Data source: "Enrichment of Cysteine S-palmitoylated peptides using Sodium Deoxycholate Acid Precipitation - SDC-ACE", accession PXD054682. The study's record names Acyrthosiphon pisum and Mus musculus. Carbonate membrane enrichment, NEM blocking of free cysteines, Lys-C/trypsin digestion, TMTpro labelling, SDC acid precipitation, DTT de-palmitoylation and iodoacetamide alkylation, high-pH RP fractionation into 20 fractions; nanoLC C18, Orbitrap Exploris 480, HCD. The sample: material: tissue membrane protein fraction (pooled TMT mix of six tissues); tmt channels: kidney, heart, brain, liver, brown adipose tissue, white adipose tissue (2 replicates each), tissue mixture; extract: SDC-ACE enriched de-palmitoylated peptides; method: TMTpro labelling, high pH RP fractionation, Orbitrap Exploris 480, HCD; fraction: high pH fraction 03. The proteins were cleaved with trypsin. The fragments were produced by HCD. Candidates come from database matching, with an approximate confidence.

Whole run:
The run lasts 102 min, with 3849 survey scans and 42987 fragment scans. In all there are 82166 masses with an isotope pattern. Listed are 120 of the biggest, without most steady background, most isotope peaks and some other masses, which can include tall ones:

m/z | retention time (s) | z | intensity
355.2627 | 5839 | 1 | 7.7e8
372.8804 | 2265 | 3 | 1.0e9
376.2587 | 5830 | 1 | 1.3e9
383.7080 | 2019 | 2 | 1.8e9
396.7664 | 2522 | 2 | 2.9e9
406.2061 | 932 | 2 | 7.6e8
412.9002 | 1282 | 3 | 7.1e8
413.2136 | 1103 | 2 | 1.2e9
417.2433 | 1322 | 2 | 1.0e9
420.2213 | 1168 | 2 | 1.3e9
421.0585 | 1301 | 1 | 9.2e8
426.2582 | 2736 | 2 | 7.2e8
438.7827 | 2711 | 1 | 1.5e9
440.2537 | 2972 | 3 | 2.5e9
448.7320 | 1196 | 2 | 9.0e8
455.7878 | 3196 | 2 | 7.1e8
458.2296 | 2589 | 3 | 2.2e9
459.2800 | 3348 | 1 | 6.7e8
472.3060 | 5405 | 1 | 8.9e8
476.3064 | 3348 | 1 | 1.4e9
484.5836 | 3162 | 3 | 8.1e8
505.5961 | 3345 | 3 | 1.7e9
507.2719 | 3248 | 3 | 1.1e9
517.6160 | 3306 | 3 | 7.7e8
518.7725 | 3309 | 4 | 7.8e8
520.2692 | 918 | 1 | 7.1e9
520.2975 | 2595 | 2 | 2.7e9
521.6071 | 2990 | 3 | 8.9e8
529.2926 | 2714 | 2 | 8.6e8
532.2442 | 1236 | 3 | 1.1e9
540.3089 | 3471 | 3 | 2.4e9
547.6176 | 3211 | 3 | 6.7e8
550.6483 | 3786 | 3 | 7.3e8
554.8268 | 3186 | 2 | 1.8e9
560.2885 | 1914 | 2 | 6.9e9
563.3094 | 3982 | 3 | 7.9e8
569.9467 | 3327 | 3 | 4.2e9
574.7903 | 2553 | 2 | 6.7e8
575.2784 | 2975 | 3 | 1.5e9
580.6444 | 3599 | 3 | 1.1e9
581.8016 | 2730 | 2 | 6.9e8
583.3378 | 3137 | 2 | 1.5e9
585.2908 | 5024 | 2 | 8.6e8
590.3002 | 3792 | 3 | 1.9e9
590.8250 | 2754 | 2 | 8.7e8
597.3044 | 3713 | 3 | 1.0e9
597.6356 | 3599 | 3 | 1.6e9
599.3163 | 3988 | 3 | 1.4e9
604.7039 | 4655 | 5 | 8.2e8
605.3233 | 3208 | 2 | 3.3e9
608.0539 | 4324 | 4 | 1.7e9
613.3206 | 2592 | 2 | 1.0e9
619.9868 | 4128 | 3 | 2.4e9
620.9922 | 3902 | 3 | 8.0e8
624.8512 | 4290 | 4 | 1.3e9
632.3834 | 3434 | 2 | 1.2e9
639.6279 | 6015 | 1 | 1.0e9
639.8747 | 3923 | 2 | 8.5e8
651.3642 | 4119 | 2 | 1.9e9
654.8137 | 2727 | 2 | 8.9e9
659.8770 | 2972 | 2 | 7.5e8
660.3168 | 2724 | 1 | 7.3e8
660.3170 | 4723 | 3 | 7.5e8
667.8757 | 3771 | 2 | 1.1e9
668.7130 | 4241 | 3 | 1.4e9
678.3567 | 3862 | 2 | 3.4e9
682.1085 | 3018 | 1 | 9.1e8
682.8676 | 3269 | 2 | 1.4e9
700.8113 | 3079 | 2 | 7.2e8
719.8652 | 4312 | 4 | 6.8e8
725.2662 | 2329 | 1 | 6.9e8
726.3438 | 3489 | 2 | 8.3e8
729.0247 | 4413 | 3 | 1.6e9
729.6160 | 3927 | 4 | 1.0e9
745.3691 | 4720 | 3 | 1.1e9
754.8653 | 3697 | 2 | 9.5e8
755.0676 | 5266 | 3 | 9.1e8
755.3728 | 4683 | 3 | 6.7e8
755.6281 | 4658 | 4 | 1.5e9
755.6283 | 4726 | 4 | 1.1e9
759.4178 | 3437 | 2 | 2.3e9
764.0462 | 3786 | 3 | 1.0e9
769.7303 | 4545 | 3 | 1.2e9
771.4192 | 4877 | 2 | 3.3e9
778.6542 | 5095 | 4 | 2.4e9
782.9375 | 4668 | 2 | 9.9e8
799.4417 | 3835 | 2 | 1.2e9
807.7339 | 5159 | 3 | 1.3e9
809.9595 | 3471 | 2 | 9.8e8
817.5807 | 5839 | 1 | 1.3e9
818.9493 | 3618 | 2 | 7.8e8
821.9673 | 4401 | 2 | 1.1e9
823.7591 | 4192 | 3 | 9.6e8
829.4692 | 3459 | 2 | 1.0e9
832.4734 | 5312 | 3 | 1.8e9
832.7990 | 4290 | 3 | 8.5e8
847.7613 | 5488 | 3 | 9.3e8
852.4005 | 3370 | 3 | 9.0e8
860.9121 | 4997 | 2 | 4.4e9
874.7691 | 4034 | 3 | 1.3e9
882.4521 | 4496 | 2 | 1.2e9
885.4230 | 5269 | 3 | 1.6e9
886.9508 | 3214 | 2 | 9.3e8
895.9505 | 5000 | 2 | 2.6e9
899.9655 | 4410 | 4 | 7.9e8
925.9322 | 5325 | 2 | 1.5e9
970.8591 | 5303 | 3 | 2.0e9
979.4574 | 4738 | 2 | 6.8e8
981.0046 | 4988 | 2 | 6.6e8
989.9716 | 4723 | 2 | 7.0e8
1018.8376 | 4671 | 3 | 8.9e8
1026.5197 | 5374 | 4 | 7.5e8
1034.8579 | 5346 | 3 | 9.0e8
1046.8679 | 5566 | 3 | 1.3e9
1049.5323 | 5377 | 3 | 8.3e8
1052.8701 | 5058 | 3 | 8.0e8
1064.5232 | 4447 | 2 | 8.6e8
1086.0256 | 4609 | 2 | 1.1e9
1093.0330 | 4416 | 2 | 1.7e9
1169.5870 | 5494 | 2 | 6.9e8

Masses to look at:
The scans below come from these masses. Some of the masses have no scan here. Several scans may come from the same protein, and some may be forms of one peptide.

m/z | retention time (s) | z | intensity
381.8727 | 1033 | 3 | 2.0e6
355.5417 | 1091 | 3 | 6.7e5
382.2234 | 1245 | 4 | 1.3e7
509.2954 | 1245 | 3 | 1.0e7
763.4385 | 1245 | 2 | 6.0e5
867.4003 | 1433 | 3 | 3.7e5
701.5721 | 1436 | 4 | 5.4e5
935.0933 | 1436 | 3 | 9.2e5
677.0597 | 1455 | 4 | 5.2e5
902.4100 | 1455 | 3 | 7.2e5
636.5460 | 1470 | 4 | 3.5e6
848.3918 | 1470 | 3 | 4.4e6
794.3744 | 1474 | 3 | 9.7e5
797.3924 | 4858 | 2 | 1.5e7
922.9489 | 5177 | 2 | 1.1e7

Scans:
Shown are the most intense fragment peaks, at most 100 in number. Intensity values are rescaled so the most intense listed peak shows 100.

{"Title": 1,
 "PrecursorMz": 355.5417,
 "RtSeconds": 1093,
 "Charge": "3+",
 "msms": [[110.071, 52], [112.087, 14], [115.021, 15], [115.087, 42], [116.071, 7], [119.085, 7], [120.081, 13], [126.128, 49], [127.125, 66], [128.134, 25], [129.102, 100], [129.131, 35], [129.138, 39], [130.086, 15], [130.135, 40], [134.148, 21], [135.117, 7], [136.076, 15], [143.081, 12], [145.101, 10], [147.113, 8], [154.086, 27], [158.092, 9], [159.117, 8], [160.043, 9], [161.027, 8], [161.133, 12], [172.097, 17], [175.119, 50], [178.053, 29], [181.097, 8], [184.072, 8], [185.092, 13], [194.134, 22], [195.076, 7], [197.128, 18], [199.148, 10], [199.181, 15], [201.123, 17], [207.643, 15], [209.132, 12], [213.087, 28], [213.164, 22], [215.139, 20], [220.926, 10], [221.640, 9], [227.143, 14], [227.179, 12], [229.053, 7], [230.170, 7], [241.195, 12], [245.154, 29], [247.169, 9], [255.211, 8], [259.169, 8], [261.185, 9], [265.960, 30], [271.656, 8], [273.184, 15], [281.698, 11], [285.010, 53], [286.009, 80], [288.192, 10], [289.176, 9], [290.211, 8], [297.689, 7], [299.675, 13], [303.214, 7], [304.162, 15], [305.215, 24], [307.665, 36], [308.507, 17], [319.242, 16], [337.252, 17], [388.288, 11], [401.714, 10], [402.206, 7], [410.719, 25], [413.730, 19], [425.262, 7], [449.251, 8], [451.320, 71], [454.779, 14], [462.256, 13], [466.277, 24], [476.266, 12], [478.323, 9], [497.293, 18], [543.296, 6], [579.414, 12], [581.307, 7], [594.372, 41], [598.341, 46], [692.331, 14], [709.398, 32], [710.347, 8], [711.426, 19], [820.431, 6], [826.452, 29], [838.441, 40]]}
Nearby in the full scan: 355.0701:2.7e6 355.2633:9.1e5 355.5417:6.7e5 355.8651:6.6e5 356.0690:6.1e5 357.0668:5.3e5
Leading candidate: IIEDKRYK [probable]
Protein: UDP-glucuronosyltransferase 3A2 (Ugt3a2, Q8JZZ0)
Fragment ions:
112.087 → immonium R-NH3
129.102 → y1-H2O
130.086 → y1-NH3
136.076 → immonium Y
147.113 → y1
199.181 → a2
289.176 → y4-NH3 2+
297.689 → y4 2+
410.719 → y6-H2O 2+
449.251 → y3-NH3
466.277 → y3
476.266 → y7 2+
594.372 → y4
709.398 → y5
820.431 → y6-H2O
838.441 → y6

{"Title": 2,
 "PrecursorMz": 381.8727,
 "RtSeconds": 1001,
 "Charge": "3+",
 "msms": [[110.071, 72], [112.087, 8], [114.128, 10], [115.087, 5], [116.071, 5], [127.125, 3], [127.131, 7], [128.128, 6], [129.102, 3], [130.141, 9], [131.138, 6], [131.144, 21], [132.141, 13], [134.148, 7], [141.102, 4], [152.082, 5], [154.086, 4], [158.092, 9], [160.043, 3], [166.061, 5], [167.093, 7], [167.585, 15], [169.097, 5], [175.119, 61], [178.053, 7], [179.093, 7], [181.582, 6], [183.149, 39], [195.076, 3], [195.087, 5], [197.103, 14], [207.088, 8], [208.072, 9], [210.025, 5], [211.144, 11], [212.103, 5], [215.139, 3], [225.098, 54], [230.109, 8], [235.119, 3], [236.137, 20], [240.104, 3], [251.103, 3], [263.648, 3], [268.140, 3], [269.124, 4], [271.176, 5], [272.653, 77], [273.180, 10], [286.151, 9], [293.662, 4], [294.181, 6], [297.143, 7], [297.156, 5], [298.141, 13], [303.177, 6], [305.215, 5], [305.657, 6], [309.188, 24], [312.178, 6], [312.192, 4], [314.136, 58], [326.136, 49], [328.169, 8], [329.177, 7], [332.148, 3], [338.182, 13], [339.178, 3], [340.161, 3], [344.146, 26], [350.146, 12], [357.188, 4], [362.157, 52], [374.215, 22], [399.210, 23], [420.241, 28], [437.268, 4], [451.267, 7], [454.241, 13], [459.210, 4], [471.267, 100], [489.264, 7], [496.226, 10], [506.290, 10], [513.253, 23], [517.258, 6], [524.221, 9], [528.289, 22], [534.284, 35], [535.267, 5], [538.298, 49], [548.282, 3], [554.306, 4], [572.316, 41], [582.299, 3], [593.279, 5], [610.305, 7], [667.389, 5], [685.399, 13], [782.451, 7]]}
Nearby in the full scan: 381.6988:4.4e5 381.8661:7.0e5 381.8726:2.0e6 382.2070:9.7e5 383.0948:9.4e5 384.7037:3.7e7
Leading candidate: HSHPLTPAQR [secure]
Protein: UDP-glucuronosyltransferase 3A2 (Ugt3a2, Q8JZZ0)
Fragment ions:
110.071 → immonium H
112.087 → immonium R-NH3
141.102 → int(PA-CO)
158.092 → y1-NH3
169.097 → int(PA)
175.119 → y1
181.582 → b3 2+
183.149 → int(PL-CO)
197.103 → a2
207.088 → b2-H2O
211.144 → int(PL)
215.139 → int(LT)
225.098 → b2
230.109 → b4 2+
235.119 → int(HP)
236.137 → y4 2+
286.151 → y2-NH3
294.181 → int(PLT-H2O)
297.156 → int(PAQ)
303.177 → y2
312.192 → int(PLT)
328.169 → b6-H2O 2+
344.146 → b3-H2O
357.188 → y3-NH3
362.157 → b3
374.215 → y3
454.241 → y4-NH3
459.210 → b4
471.267 → y4
554.306 → y5-H2O
572.316 → y5
667.389 → y6-H2O
685.399 → y6
782.451 → y7

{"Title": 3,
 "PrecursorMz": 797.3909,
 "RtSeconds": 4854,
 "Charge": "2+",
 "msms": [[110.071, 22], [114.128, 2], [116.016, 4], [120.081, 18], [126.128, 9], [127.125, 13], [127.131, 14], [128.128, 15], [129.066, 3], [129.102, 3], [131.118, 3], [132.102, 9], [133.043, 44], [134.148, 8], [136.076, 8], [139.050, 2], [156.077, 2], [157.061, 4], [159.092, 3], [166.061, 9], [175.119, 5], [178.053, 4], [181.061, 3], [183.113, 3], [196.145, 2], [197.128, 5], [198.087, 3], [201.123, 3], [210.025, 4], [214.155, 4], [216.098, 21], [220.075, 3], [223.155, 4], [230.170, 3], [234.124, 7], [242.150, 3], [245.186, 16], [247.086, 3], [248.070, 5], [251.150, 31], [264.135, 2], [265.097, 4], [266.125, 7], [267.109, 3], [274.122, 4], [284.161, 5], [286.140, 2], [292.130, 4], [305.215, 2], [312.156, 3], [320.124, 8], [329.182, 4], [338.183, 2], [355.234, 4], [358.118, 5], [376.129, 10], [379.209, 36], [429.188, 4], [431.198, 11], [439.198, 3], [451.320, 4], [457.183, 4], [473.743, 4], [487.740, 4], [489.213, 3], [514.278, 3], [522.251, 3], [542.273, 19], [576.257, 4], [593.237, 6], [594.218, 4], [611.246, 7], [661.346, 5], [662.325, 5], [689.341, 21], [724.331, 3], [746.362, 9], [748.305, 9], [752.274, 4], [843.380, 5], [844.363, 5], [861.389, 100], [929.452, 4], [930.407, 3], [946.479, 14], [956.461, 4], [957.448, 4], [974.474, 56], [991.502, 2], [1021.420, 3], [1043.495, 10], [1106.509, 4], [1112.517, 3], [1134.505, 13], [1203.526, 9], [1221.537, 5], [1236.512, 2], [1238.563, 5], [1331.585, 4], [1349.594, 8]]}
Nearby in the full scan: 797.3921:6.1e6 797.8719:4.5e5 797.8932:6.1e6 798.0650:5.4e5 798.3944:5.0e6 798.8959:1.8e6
Leading candidate: IHQYFGDLC(cam)SQLL [secure]
Protein: UDP-glucuronosyltransferase 3A2 (Ugt3a2, Q8JZZ0)
Fragment ions:
110.071 → immonium H
120.081 → immonium F
132.102 → y1
133.043 → immonium C(cam)
136.076 → immonium Y
198.087 → int(SQ-H2O)
214.155 → int(QL-CO)
216.098 → int(SQ)
220.075 → int(C(cam)S-CO)
223.155 → a2
242.150 → int(QL)
245.186 → y2
248.070 → int(C(cam)S)
251.150 → b2
264.135 → int(QY-CO)
266.125 → int(HQ)
274.122 → int(LC(cam))
286.140 → int(GDL)
292.130 → int(QY)
320.124 → int(FGD)
329.182 → int(SQL)
355.234 → y3-H2O
358.118 → int(C(cam)SQ-H2O)
376.129 → int(C(cam)SQ)
379.209 → b3
429.188 → int(HQY)
431.198 → b7 2+
439.198 → int(QYF)
487.740 → b8 2+
489.213 → int(LC(cam)SQ)
514.278 → a4
542.273 → b4
576.257 → int(HQYF)
661.346 → a5
689.341 → b5
746.362 → b6
843.380 → b7-H2O
844.363 → b7-NH3
861.389 → b7
946.479 → a8
956.461 → b8-H2O
957.448 → b8-NH3
974.474 → b8
1106.509 → a9
1134.505 → b9
1203.526 → b10-H2O
1221.537 → b10
1331.585 → b11-H2O
1349.594 → b11

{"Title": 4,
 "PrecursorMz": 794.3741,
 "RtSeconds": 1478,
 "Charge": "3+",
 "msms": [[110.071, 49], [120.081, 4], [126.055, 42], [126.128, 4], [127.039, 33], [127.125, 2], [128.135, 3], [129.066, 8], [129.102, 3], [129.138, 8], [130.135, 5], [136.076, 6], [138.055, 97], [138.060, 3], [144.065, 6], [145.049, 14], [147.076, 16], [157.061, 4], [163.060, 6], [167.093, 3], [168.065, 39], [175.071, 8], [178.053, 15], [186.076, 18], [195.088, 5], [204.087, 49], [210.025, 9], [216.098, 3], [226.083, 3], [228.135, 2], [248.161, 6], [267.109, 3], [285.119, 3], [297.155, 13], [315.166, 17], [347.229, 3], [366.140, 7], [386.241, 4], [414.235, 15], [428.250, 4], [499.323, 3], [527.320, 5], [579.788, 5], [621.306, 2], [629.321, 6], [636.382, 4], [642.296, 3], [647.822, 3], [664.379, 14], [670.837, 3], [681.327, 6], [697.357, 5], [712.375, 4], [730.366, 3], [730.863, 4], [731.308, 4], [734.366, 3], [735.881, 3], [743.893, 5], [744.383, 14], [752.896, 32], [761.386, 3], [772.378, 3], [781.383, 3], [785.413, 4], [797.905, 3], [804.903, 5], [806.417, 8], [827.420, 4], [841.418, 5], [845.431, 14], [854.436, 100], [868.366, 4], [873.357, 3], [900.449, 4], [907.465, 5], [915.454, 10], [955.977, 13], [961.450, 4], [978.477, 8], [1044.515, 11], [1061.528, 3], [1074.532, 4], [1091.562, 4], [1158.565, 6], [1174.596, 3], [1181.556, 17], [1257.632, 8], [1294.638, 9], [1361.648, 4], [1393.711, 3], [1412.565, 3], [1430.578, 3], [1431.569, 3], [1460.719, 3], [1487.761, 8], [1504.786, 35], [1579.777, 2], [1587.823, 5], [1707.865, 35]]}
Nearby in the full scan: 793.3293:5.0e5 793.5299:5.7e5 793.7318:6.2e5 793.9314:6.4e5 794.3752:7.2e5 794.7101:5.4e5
Leading candidate: VSQVLHEGGHNVTK plus an N-glycan near 876 Da; its composition is open [probable]
Protein: UDP-glucuronosyltransferase 3A2 (Ugt3a2, Q8JZZ0)
Fragment ions:
110.071 → immonium H
129.102 → y1-H2O
138.055 → oxonium HexNAc fragment
144.065 → oxonium HexNAc fragment
167.093 → int(GH-CO)
168.065 → oxonium HexNAc-2H2O
186.076 → oxonium HexNAc-H2O
195.088 → int(GH)
204.087 → oxonium HexNAc
216.098 → int(SQ)
228.135 → int(QV)
248.161 → y2
267.109 → int(HE)
297.155 → b3-H2O
315.166 → b3
347.229 → y3
366.140 → oxonium HexHexNAc
386.241 → a4
414.235 → b4
428.250 → int(SQVL)
499.323 → a5
527.320 → b5
579.788 → b11 2+
629.321 → b12 2+
636.382 → a6
664.379 → b6
670.837 → b13-H2O 2+
712.375 → y7
752.896 → Y0 2+
841.418 → y8
854.436 → Y1 2+
907.465 → b9
955.977 → Y2 2+
961.450 → y9-NH3
978.477 → y9
1044.515 → b10
1074.532 → y10-NH3
1091.562 → y10
1158.565 → b11
1257.632 → b12
1504.786 → Y0
1707.865 → Y1

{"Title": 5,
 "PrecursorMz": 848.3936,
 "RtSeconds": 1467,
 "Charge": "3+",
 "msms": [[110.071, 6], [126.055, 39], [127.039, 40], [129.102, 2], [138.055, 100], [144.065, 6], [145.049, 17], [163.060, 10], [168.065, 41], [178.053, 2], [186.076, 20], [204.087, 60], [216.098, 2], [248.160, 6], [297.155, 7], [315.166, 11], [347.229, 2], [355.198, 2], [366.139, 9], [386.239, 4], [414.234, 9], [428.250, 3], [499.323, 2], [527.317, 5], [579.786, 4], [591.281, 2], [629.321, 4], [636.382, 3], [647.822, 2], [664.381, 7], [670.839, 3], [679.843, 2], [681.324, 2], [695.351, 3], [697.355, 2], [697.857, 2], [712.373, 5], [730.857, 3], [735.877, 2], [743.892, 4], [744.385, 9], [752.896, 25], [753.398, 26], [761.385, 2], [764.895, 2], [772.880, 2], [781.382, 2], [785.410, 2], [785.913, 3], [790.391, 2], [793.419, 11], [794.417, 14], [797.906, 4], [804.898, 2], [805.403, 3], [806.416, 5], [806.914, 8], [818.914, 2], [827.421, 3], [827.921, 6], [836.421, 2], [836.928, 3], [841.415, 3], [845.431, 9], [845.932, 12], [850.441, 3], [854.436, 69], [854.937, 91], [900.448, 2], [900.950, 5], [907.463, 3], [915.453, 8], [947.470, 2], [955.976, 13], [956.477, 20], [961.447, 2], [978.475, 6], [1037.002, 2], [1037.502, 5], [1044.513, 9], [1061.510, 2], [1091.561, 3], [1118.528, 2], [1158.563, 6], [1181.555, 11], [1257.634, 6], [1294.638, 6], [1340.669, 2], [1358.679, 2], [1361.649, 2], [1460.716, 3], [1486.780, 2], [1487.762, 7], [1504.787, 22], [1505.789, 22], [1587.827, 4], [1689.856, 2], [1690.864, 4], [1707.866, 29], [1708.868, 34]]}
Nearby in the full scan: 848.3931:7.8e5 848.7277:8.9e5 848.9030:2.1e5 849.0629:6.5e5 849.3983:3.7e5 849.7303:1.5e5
Leading candidate: VSQVLHEGGHN(HexNAc2Hex3Fuc1)VTK [probable]
Protein: UDP-glucuronosyltransferase 3A2 (Ugt3a2, Q8JZZ0)
Fragment ions:
110.071 → immonium H
129.102 → y1-H2O
138.055 → oxonium HexNAc fragment
144.065 → oxonium HexNAc fragment
168.065 → oxonium HexNAc-2H2O
186.076 → oxonium HexNAc-H2O
204.087 → oxonium HexNAc
216.098 → int(SQ)
248.160 → y2
297.155 → b3-H2O
315.166 → b3
347.229 → y3
366.139 → oxonium HexHexNAc
386.239 → a4
414.234 → b4
428.250 → int(SQVL)
499.323 → a5
527.317 → b5
579.786 → b11 2+
629.321 → b12 2+
636.382 → a6
664.381 → b6
670.839 → b13-H2O 2+
679.843 → b13 2+
695.351 → y7-NH3
712.373 → y7
752.896 → Y0 2+
753.398 → Y0 2+ isotope
793.419 → b7
841.415 → y8
850.441 → b8
854.436 → Y1 2+
854.937 → Y1 2+ isotope
907.463 → b9
955.976 → Y2 2+
956.477 → Y2 2+ isotope
961.447 → y9-NH3
978.475 → y9
1037.002 → Y3 2+
1044.513 → b10
1091.561 → y10
1158.563 → b11
1257.634 → b12
1340.669 → b13-H2O
1358.679 → b13
1504.787 → Y0
1505.789 → Y0 isotope
1707.866 → Y1
1708.868 → Y1 isotope

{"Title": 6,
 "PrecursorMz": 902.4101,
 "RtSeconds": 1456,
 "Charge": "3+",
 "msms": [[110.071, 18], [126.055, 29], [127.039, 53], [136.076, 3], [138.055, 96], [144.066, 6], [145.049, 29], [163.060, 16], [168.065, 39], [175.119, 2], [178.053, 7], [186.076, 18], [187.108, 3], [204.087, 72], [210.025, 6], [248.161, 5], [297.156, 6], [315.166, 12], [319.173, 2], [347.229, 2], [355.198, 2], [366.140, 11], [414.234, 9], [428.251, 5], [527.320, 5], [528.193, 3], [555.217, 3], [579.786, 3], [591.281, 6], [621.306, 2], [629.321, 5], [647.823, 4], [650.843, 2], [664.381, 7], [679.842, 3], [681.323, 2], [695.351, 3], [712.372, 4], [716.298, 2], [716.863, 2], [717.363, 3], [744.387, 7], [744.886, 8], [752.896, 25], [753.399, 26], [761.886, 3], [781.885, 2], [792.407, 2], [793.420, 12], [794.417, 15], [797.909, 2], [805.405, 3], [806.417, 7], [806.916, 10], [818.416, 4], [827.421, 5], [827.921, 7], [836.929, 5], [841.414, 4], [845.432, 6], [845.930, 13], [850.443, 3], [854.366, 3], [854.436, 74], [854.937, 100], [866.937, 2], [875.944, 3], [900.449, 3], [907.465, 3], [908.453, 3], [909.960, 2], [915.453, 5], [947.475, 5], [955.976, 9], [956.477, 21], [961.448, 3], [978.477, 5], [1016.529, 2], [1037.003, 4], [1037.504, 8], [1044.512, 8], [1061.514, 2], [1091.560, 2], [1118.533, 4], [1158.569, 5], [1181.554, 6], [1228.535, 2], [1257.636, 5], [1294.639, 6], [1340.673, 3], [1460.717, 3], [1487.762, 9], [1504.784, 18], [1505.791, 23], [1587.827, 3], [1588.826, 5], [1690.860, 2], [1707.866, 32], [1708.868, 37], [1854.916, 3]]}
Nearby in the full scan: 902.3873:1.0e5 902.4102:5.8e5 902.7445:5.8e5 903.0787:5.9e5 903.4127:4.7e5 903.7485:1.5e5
Leading candidate: VSQVLHEGGHNVTK with an N-glycan of about 1200 Da, composition not settled [probable]
Protein: UDP-glucuronosyltransferase 3A2 (Ugt3a2, Q8JZZ0)
Fragment ions:
110.071 → immonium H
138.055 → oxonium HexNAc fragment
144.066 → oxonium HexNAc fragment
168.065 → oxonium HexNAc-2H2O
186.076 → oxonium HexNAc-H2O
187.108 → b2
204.087 → oxonium HexNAc
248.161 → y2
297.156 → b3-H2O
315.166 → b3
319.173 → y6-H2O 2+
347.229 → y3
366.140 → oxonium HexHexNAc
414.234 → b4
428.251 → int(SQVL)
527.320 → b5
528.193 → oxonium Hex2HexNAc
579.786 → b11 2+
629.321 → b12 2+
650.843 → y12-H2O 2+
664.381 → b6
679.842 → b13 2+
695.351 → y7-NH3
712.372 → y7
752.896 → Y0 2+
753.399 → Y0 2+ isotope
793.420 → b7
841.414 → y8
850.443 → b8
854.436 → Y1 2+
854.937 → Y1 2+ isotope
907.465 → b9
955.976 → Y2 2+
961.448 → y9-NH3
978.477 → y9
1016.529 → a10
1037.003 → Y3 2+
1037.504 → Y3 2+ isotope
1044.512 → b10
1091.560 → y10
1158.569 → b11
1257.636 → b12
1340.673 → b13-H2O
1504.784 → Y0
1505.791 → Y0 isotope
1707.866 → Y1
1708.868 → Y1 isotope

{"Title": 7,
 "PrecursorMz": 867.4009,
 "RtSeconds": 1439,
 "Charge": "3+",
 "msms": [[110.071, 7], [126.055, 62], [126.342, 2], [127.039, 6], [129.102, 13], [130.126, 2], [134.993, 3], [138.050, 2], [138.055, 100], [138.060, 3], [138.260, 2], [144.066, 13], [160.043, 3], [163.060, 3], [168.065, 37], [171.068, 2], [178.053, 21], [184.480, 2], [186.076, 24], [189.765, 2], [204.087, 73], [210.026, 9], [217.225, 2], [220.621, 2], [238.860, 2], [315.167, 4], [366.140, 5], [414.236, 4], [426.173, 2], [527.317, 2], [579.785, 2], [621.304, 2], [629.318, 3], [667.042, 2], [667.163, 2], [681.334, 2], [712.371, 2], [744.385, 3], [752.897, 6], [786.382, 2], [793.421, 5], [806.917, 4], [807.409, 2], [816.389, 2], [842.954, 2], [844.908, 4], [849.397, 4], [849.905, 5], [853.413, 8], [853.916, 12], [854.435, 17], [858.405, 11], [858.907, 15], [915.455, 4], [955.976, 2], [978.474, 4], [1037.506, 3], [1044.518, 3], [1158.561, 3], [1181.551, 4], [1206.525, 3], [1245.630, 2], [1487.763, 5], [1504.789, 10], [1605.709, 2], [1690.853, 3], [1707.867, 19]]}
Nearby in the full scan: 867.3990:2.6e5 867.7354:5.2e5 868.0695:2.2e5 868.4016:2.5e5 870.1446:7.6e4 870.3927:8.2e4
Leading candidate: VSQVLHEGGHN(HexNAc3Hex3)VTK [probable]
Protein: UDP-glucuronosyltransferase 3A2 (Ugt3a2, Q8JZZ0)
Fragment ions:
110.071 → immonium H
129.102 → y1-H2O
138.055 → oxonium HexNAc fragment
144.066 → oxonium HexNAc fragment
168.065 → oxonium HexNAc-2H2O
186.076 → oxonium HexNAc-H2O
204.087 → oxonium HexNAc
315.167 → b3
366.140 → oxonium HexHexNAc
414.236 → b4
527.317 → b5
579.785 → b11 2+
629.318 → b12 2+
712.371 → y7
752.897 → Y0 2+
793.421 → b7
854.435 → Y1 2+
955.976 → Y2 2+
978.474 → y9
1044.518 → b10
1158.561 → b11
1504.789 → Y0
1707.867 → Y1

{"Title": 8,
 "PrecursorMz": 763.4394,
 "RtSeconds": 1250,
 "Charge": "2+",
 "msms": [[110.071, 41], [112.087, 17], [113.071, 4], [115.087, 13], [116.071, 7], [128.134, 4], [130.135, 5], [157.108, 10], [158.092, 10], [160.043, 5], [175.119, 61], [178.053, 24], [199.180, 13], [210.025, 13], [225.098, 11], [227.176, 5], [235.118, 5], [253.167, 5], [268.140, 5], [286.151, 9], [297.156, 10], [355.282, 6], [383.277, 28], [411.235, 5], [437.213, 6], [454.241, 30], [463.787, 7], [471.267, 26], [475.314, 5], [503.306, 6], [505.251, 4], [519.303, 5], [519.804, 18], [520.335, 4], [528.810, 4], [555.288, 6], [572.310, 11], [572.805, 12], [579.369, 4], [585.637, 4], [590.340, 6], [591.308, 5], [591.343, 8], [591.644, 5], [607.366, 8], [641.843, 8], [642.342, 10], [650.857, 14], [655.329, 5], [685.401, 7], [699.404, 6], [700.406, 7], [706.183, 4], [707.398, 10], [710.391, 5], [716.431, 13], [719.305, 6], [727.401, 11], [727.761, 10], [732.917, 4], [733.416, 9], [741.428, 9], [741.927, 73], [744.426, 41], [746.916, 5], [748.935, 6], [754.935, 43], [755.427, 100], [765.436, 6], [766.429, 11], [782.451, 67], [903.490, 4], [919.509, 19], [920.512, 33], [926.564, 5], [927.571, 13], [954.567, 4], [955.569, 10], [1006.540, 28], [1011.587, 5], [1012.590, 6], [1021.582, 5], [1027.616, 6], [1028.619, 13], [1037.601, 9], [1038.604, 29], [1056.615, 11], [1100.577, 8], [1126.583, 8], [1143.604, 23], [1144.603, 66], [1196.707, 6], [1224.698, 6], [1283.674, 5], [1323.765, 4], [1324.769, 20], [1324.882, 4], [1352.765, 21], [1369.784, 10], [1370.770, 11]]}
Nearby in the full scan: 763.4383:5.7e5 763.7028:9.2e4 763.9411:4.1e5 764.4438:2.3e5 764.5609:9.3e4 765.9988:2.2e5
Compared with scan 2, this peptide measures about 382.27 Da heavier. Shared peaks include scan 2's y1, y4, y5, y6 and y7. Moved by the same mass: scan 2's b2 to 607.366 (b5 here), b3 to 744.426 (b6 here).
Leading candidate: IIRHSHPLTPAQR [secure]
Protein: UDP-glucuronosyltransferase 3A2 (Ugt3a2, Q8JZZ0)
Fragment ions:
110.071 → immonium H
112.087 → immonium R-NH3
157.108 → y1-H2O
158.092 → y1-NH3
175.119 → y1
199.180 → a2
225.098 → int(HS)
227.176 → b2
235.118 → int(HP)
286.151 → y2-NH3
297.156 → int(PAQ)
355.282 → a3
383.277 → b3
454.241 → y4-NH3
471.267 → y4
503.306 → b4-NH3
519.303 → b9-H2O 2+
520.335 → b4
555.288 → y5-NH3
572.310 → y5
579.369 → a5
590.340 → b5-NH3
607.366 → b5
641.843 → y11-NH3 2+
642.342 → y11-NH3 2+ isotope
685.401 → y6
716.431 → a6
727.401 → b6-NH3
744.426 → b6
782.451 → y7
919.509 → y8
926.564 → a8
954.567 → b8
1006.540 → y9
1037.601 → b9-H2O
1126.583 → y10-NH3
1143.604 → y10

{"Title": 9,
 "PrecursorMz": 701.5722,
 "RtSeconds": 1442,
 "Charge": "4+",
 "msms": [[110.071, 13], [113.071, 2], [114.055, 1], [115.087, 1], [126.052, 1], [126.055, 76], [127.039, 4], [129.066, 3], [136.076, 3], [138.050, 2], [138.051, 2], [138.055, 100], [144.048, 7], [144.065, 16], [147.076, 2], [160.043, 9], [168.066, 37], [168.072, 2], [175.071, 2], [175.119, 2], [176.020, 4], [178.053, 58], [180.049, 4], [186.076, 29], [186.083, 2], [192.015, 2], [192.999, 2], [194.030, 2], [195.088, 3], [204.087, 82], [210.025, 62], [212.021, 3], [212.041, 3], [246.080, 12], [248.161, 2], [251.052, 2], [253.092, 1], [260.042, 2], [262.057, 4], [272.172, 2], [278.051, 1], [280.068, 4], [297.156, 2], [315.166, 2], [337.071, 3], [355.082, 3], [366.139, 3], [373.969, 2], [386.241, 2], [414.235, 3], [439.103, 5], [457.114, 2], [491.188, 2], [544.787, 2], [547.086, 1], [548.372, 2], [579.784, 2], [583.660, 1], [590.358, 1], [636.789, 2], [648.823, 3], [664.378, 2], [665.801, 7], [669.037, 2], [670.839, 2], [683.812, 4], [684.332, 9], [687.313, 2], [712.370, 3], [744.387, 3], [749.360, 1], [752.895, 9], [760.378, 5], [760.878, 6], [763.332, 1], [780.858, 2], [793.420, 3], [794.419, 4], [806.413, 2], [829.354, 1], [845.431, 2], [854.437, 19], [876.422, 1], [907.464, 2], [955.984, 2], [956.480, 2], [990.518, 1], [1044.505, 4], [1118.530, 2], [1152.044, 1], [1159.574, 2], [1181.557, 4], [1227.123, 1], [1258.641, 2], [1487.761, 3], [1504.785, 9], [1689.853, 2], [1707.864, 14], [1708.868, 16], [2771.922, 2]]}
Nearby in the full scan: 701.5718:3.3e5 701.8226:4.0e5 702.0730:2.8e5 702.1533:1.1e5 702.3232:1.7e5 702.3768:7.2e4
Leading candidate: VSQVLHEGGHN(HexNAc4Hex3)VTK [probable]
Protein: UDP-glucuronosyltransferase 3A2 (Ugt3a2, Q8JZZ0)
Fragment ions:
110.071 → immonium H
138.055 → oxonium HexNAc fragment
144.065 → oxonium HexNAc fragment
168.066 → oxonium HexNAc-2H2O
186.076 → oxonium HexNAc-H2O
195.088 → int(GH)
204.087 → oxonium HexNAc
248.161 → y2
297.156 → b3-H2O
315.166 → b3
366.139 → oxonium HexHexNAc
386.241 → a4
414.235 → b4
579.784 → b11 2+
664.378 → b6
670.839 → b13-H2O 2+
712.370 → y7
752.895 → Y0 2+
793.420 → b7
854.437 → Y1 2+
907.464 → b9
955.984 → Y2 2+
956.480 → Y2 2+ isotope
1504.785 → Y0
1707.864 → Y1
1708.868 → Y1 isotope

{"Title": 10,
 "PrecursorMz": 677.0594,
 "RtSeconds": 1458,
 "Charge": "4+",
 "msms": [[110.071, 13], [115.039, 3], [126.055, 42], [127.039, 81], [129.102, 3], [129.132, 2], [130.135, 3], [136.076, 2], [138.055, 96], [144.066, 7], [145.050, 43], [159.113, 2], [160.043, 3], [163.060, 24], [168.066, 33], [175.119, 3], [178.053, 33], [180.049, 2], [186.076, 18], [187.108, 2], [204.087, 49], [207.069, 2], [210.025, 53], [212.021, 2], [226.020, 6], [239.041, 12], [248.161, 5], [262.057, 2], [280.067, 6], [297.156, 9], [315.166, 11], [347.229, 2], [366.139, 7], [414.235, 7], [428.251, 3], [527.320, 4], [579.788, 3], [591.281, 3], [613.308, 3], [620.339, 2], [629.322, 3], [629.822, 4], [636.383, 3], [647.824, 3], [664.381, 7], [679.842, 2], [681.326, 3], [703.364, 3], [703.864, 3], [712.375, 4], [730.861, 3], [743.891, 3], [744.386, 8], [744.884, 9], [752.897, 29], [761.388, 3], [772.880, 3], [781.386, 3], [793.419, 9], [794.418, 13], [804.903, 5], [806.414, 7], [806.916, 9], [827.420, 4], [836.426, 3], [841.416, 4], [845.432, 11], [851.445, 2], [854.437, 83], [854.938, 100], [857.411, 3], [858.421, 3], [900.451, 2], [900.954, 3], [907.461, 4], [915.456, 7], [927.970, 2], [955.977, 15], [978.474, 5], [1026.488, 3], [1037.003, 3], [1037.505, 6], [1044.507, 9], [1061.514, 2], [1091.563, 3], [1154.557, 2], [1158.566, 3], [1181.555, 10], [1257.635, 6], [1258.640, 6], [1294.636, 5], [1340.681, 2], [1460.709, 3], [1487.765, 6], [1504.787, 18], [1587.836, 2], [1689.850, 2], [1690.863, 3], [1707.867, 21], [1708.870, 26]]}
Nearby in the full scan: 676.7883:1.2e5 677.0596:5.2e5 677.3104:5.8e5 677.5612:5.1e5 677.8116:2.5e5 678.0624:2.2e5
Leading candidate: VSQVLHEGGHNVTK carrying about 1200 Da of N-glycan of unsettled composition [probable]
Protein: UDP-glucuronosyltransferase 3A2 (Ugt3a2, Q8JZZ0)
Fragment ions:
110.071 → immonium H
129.102 → y1-H2O
138.055 → oxonium HexNAc fragment
144.066 → oxonium HexNAc fragment
159.113 → a2
168.066 → oxonium HexNAc-2H2O
186.076 → oxonium HexNAc-H2O
187.108 → b2
204.087 → oxonium HexNAc
248.161 → y2
297.156 → b3-H2O
315.166 → b3
347.229 → y3
366.139 → oxonium HexHexNAc
414.235 → b4
428.251 → int(SQVL)
527.320 → b5
579.788 → b11 2+
629.322 → b12 2+
629.822 → b12 2+ isotope
636.383 → a6
664.381 → b6
679.842 → b13 2+
703.364 → y13 2+
703.864 → y13 2+ isotope
712.375 → y7
752.897 → Y0 2+
793.419 → b7
841.416 → y8
854.437 → Y1 2+
854.938 → Y1 2+ isotope
907.461 → b9
955.977 → Y2 2+
978.474 → y9
1037.003 → Y3 2+
1037.505 → Y3 2+ isotope
1091.563 → y10
1158.566 → b11
1257.635 → b12
1258.640 → b12 isotope
1340.681 → b13-H2O
1504.787 → Y0
1707.867 → Y1
1708.870 → Y1 isotope

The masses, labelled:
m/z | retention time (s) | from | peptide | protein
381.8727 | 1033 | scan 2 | HSHPLTPAQR | Ugt3a2
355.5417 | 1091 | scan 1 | IIEDKRYK | Ugt3a2
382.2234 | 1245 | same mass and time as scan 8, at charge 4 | IIRHSHPLTPAQR | Ugt3a2
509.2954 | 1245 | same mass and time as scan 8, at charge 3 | IIRHSHPLTPAQR | Ugt3a2
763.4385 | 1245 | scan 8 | IIRHSHPLTPAQR | Ugt3a2
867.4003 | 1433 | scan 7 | VSQVLHEGGHN(HexNAc3Hex3)VTK | Ugt3a2
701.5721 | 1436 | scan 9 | VSQVLHEGGHN(HexNAc4Hex3)VTK | Ugt3a2
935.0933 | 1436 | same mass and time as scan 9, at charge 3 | VSQVLHEGGHN(HexNAc4Hex3)VTK | Ugt3a2
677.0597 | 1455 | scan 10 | VSQVLHEGGHNVTK with an N-glycan of about 1200 Da, composition not settled | Ugt3a2
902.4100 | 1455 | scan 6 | VSQVLHEGGHNVTK carrying about 1200 Da of N-glycan of unsettled composition | Ugt3a2
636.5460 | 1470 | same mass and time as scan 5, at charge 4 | VSQVLHEGGHN(HexNAc2Hex3Fuc1)VTK | Ugt3a2
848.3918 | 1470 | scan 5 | VSQVLHEGGHN(HexNAc2Hex3Fuc1)VTK | Ugt3a2
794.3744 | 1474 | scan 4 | VSQVLHEGGHNVTK plus an N-glycan near 876 Da; its composition is open | Ugt3a2
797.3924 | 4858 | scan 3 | IHQYFGDLC(cam)SQLL | Ugt3a2
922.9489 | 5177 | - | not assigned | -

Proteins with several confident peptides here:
- Scans 1, 2, 3, 4, 5, 6, 7, 8, 9 and 10: 5 peptides of UDP-glucuronosyltransferase 3A2 (Ugt3a2, Q8JZZ0). These scans cover residues 42-55, 112-124, 427-434 and 442-454 of its 523 residues.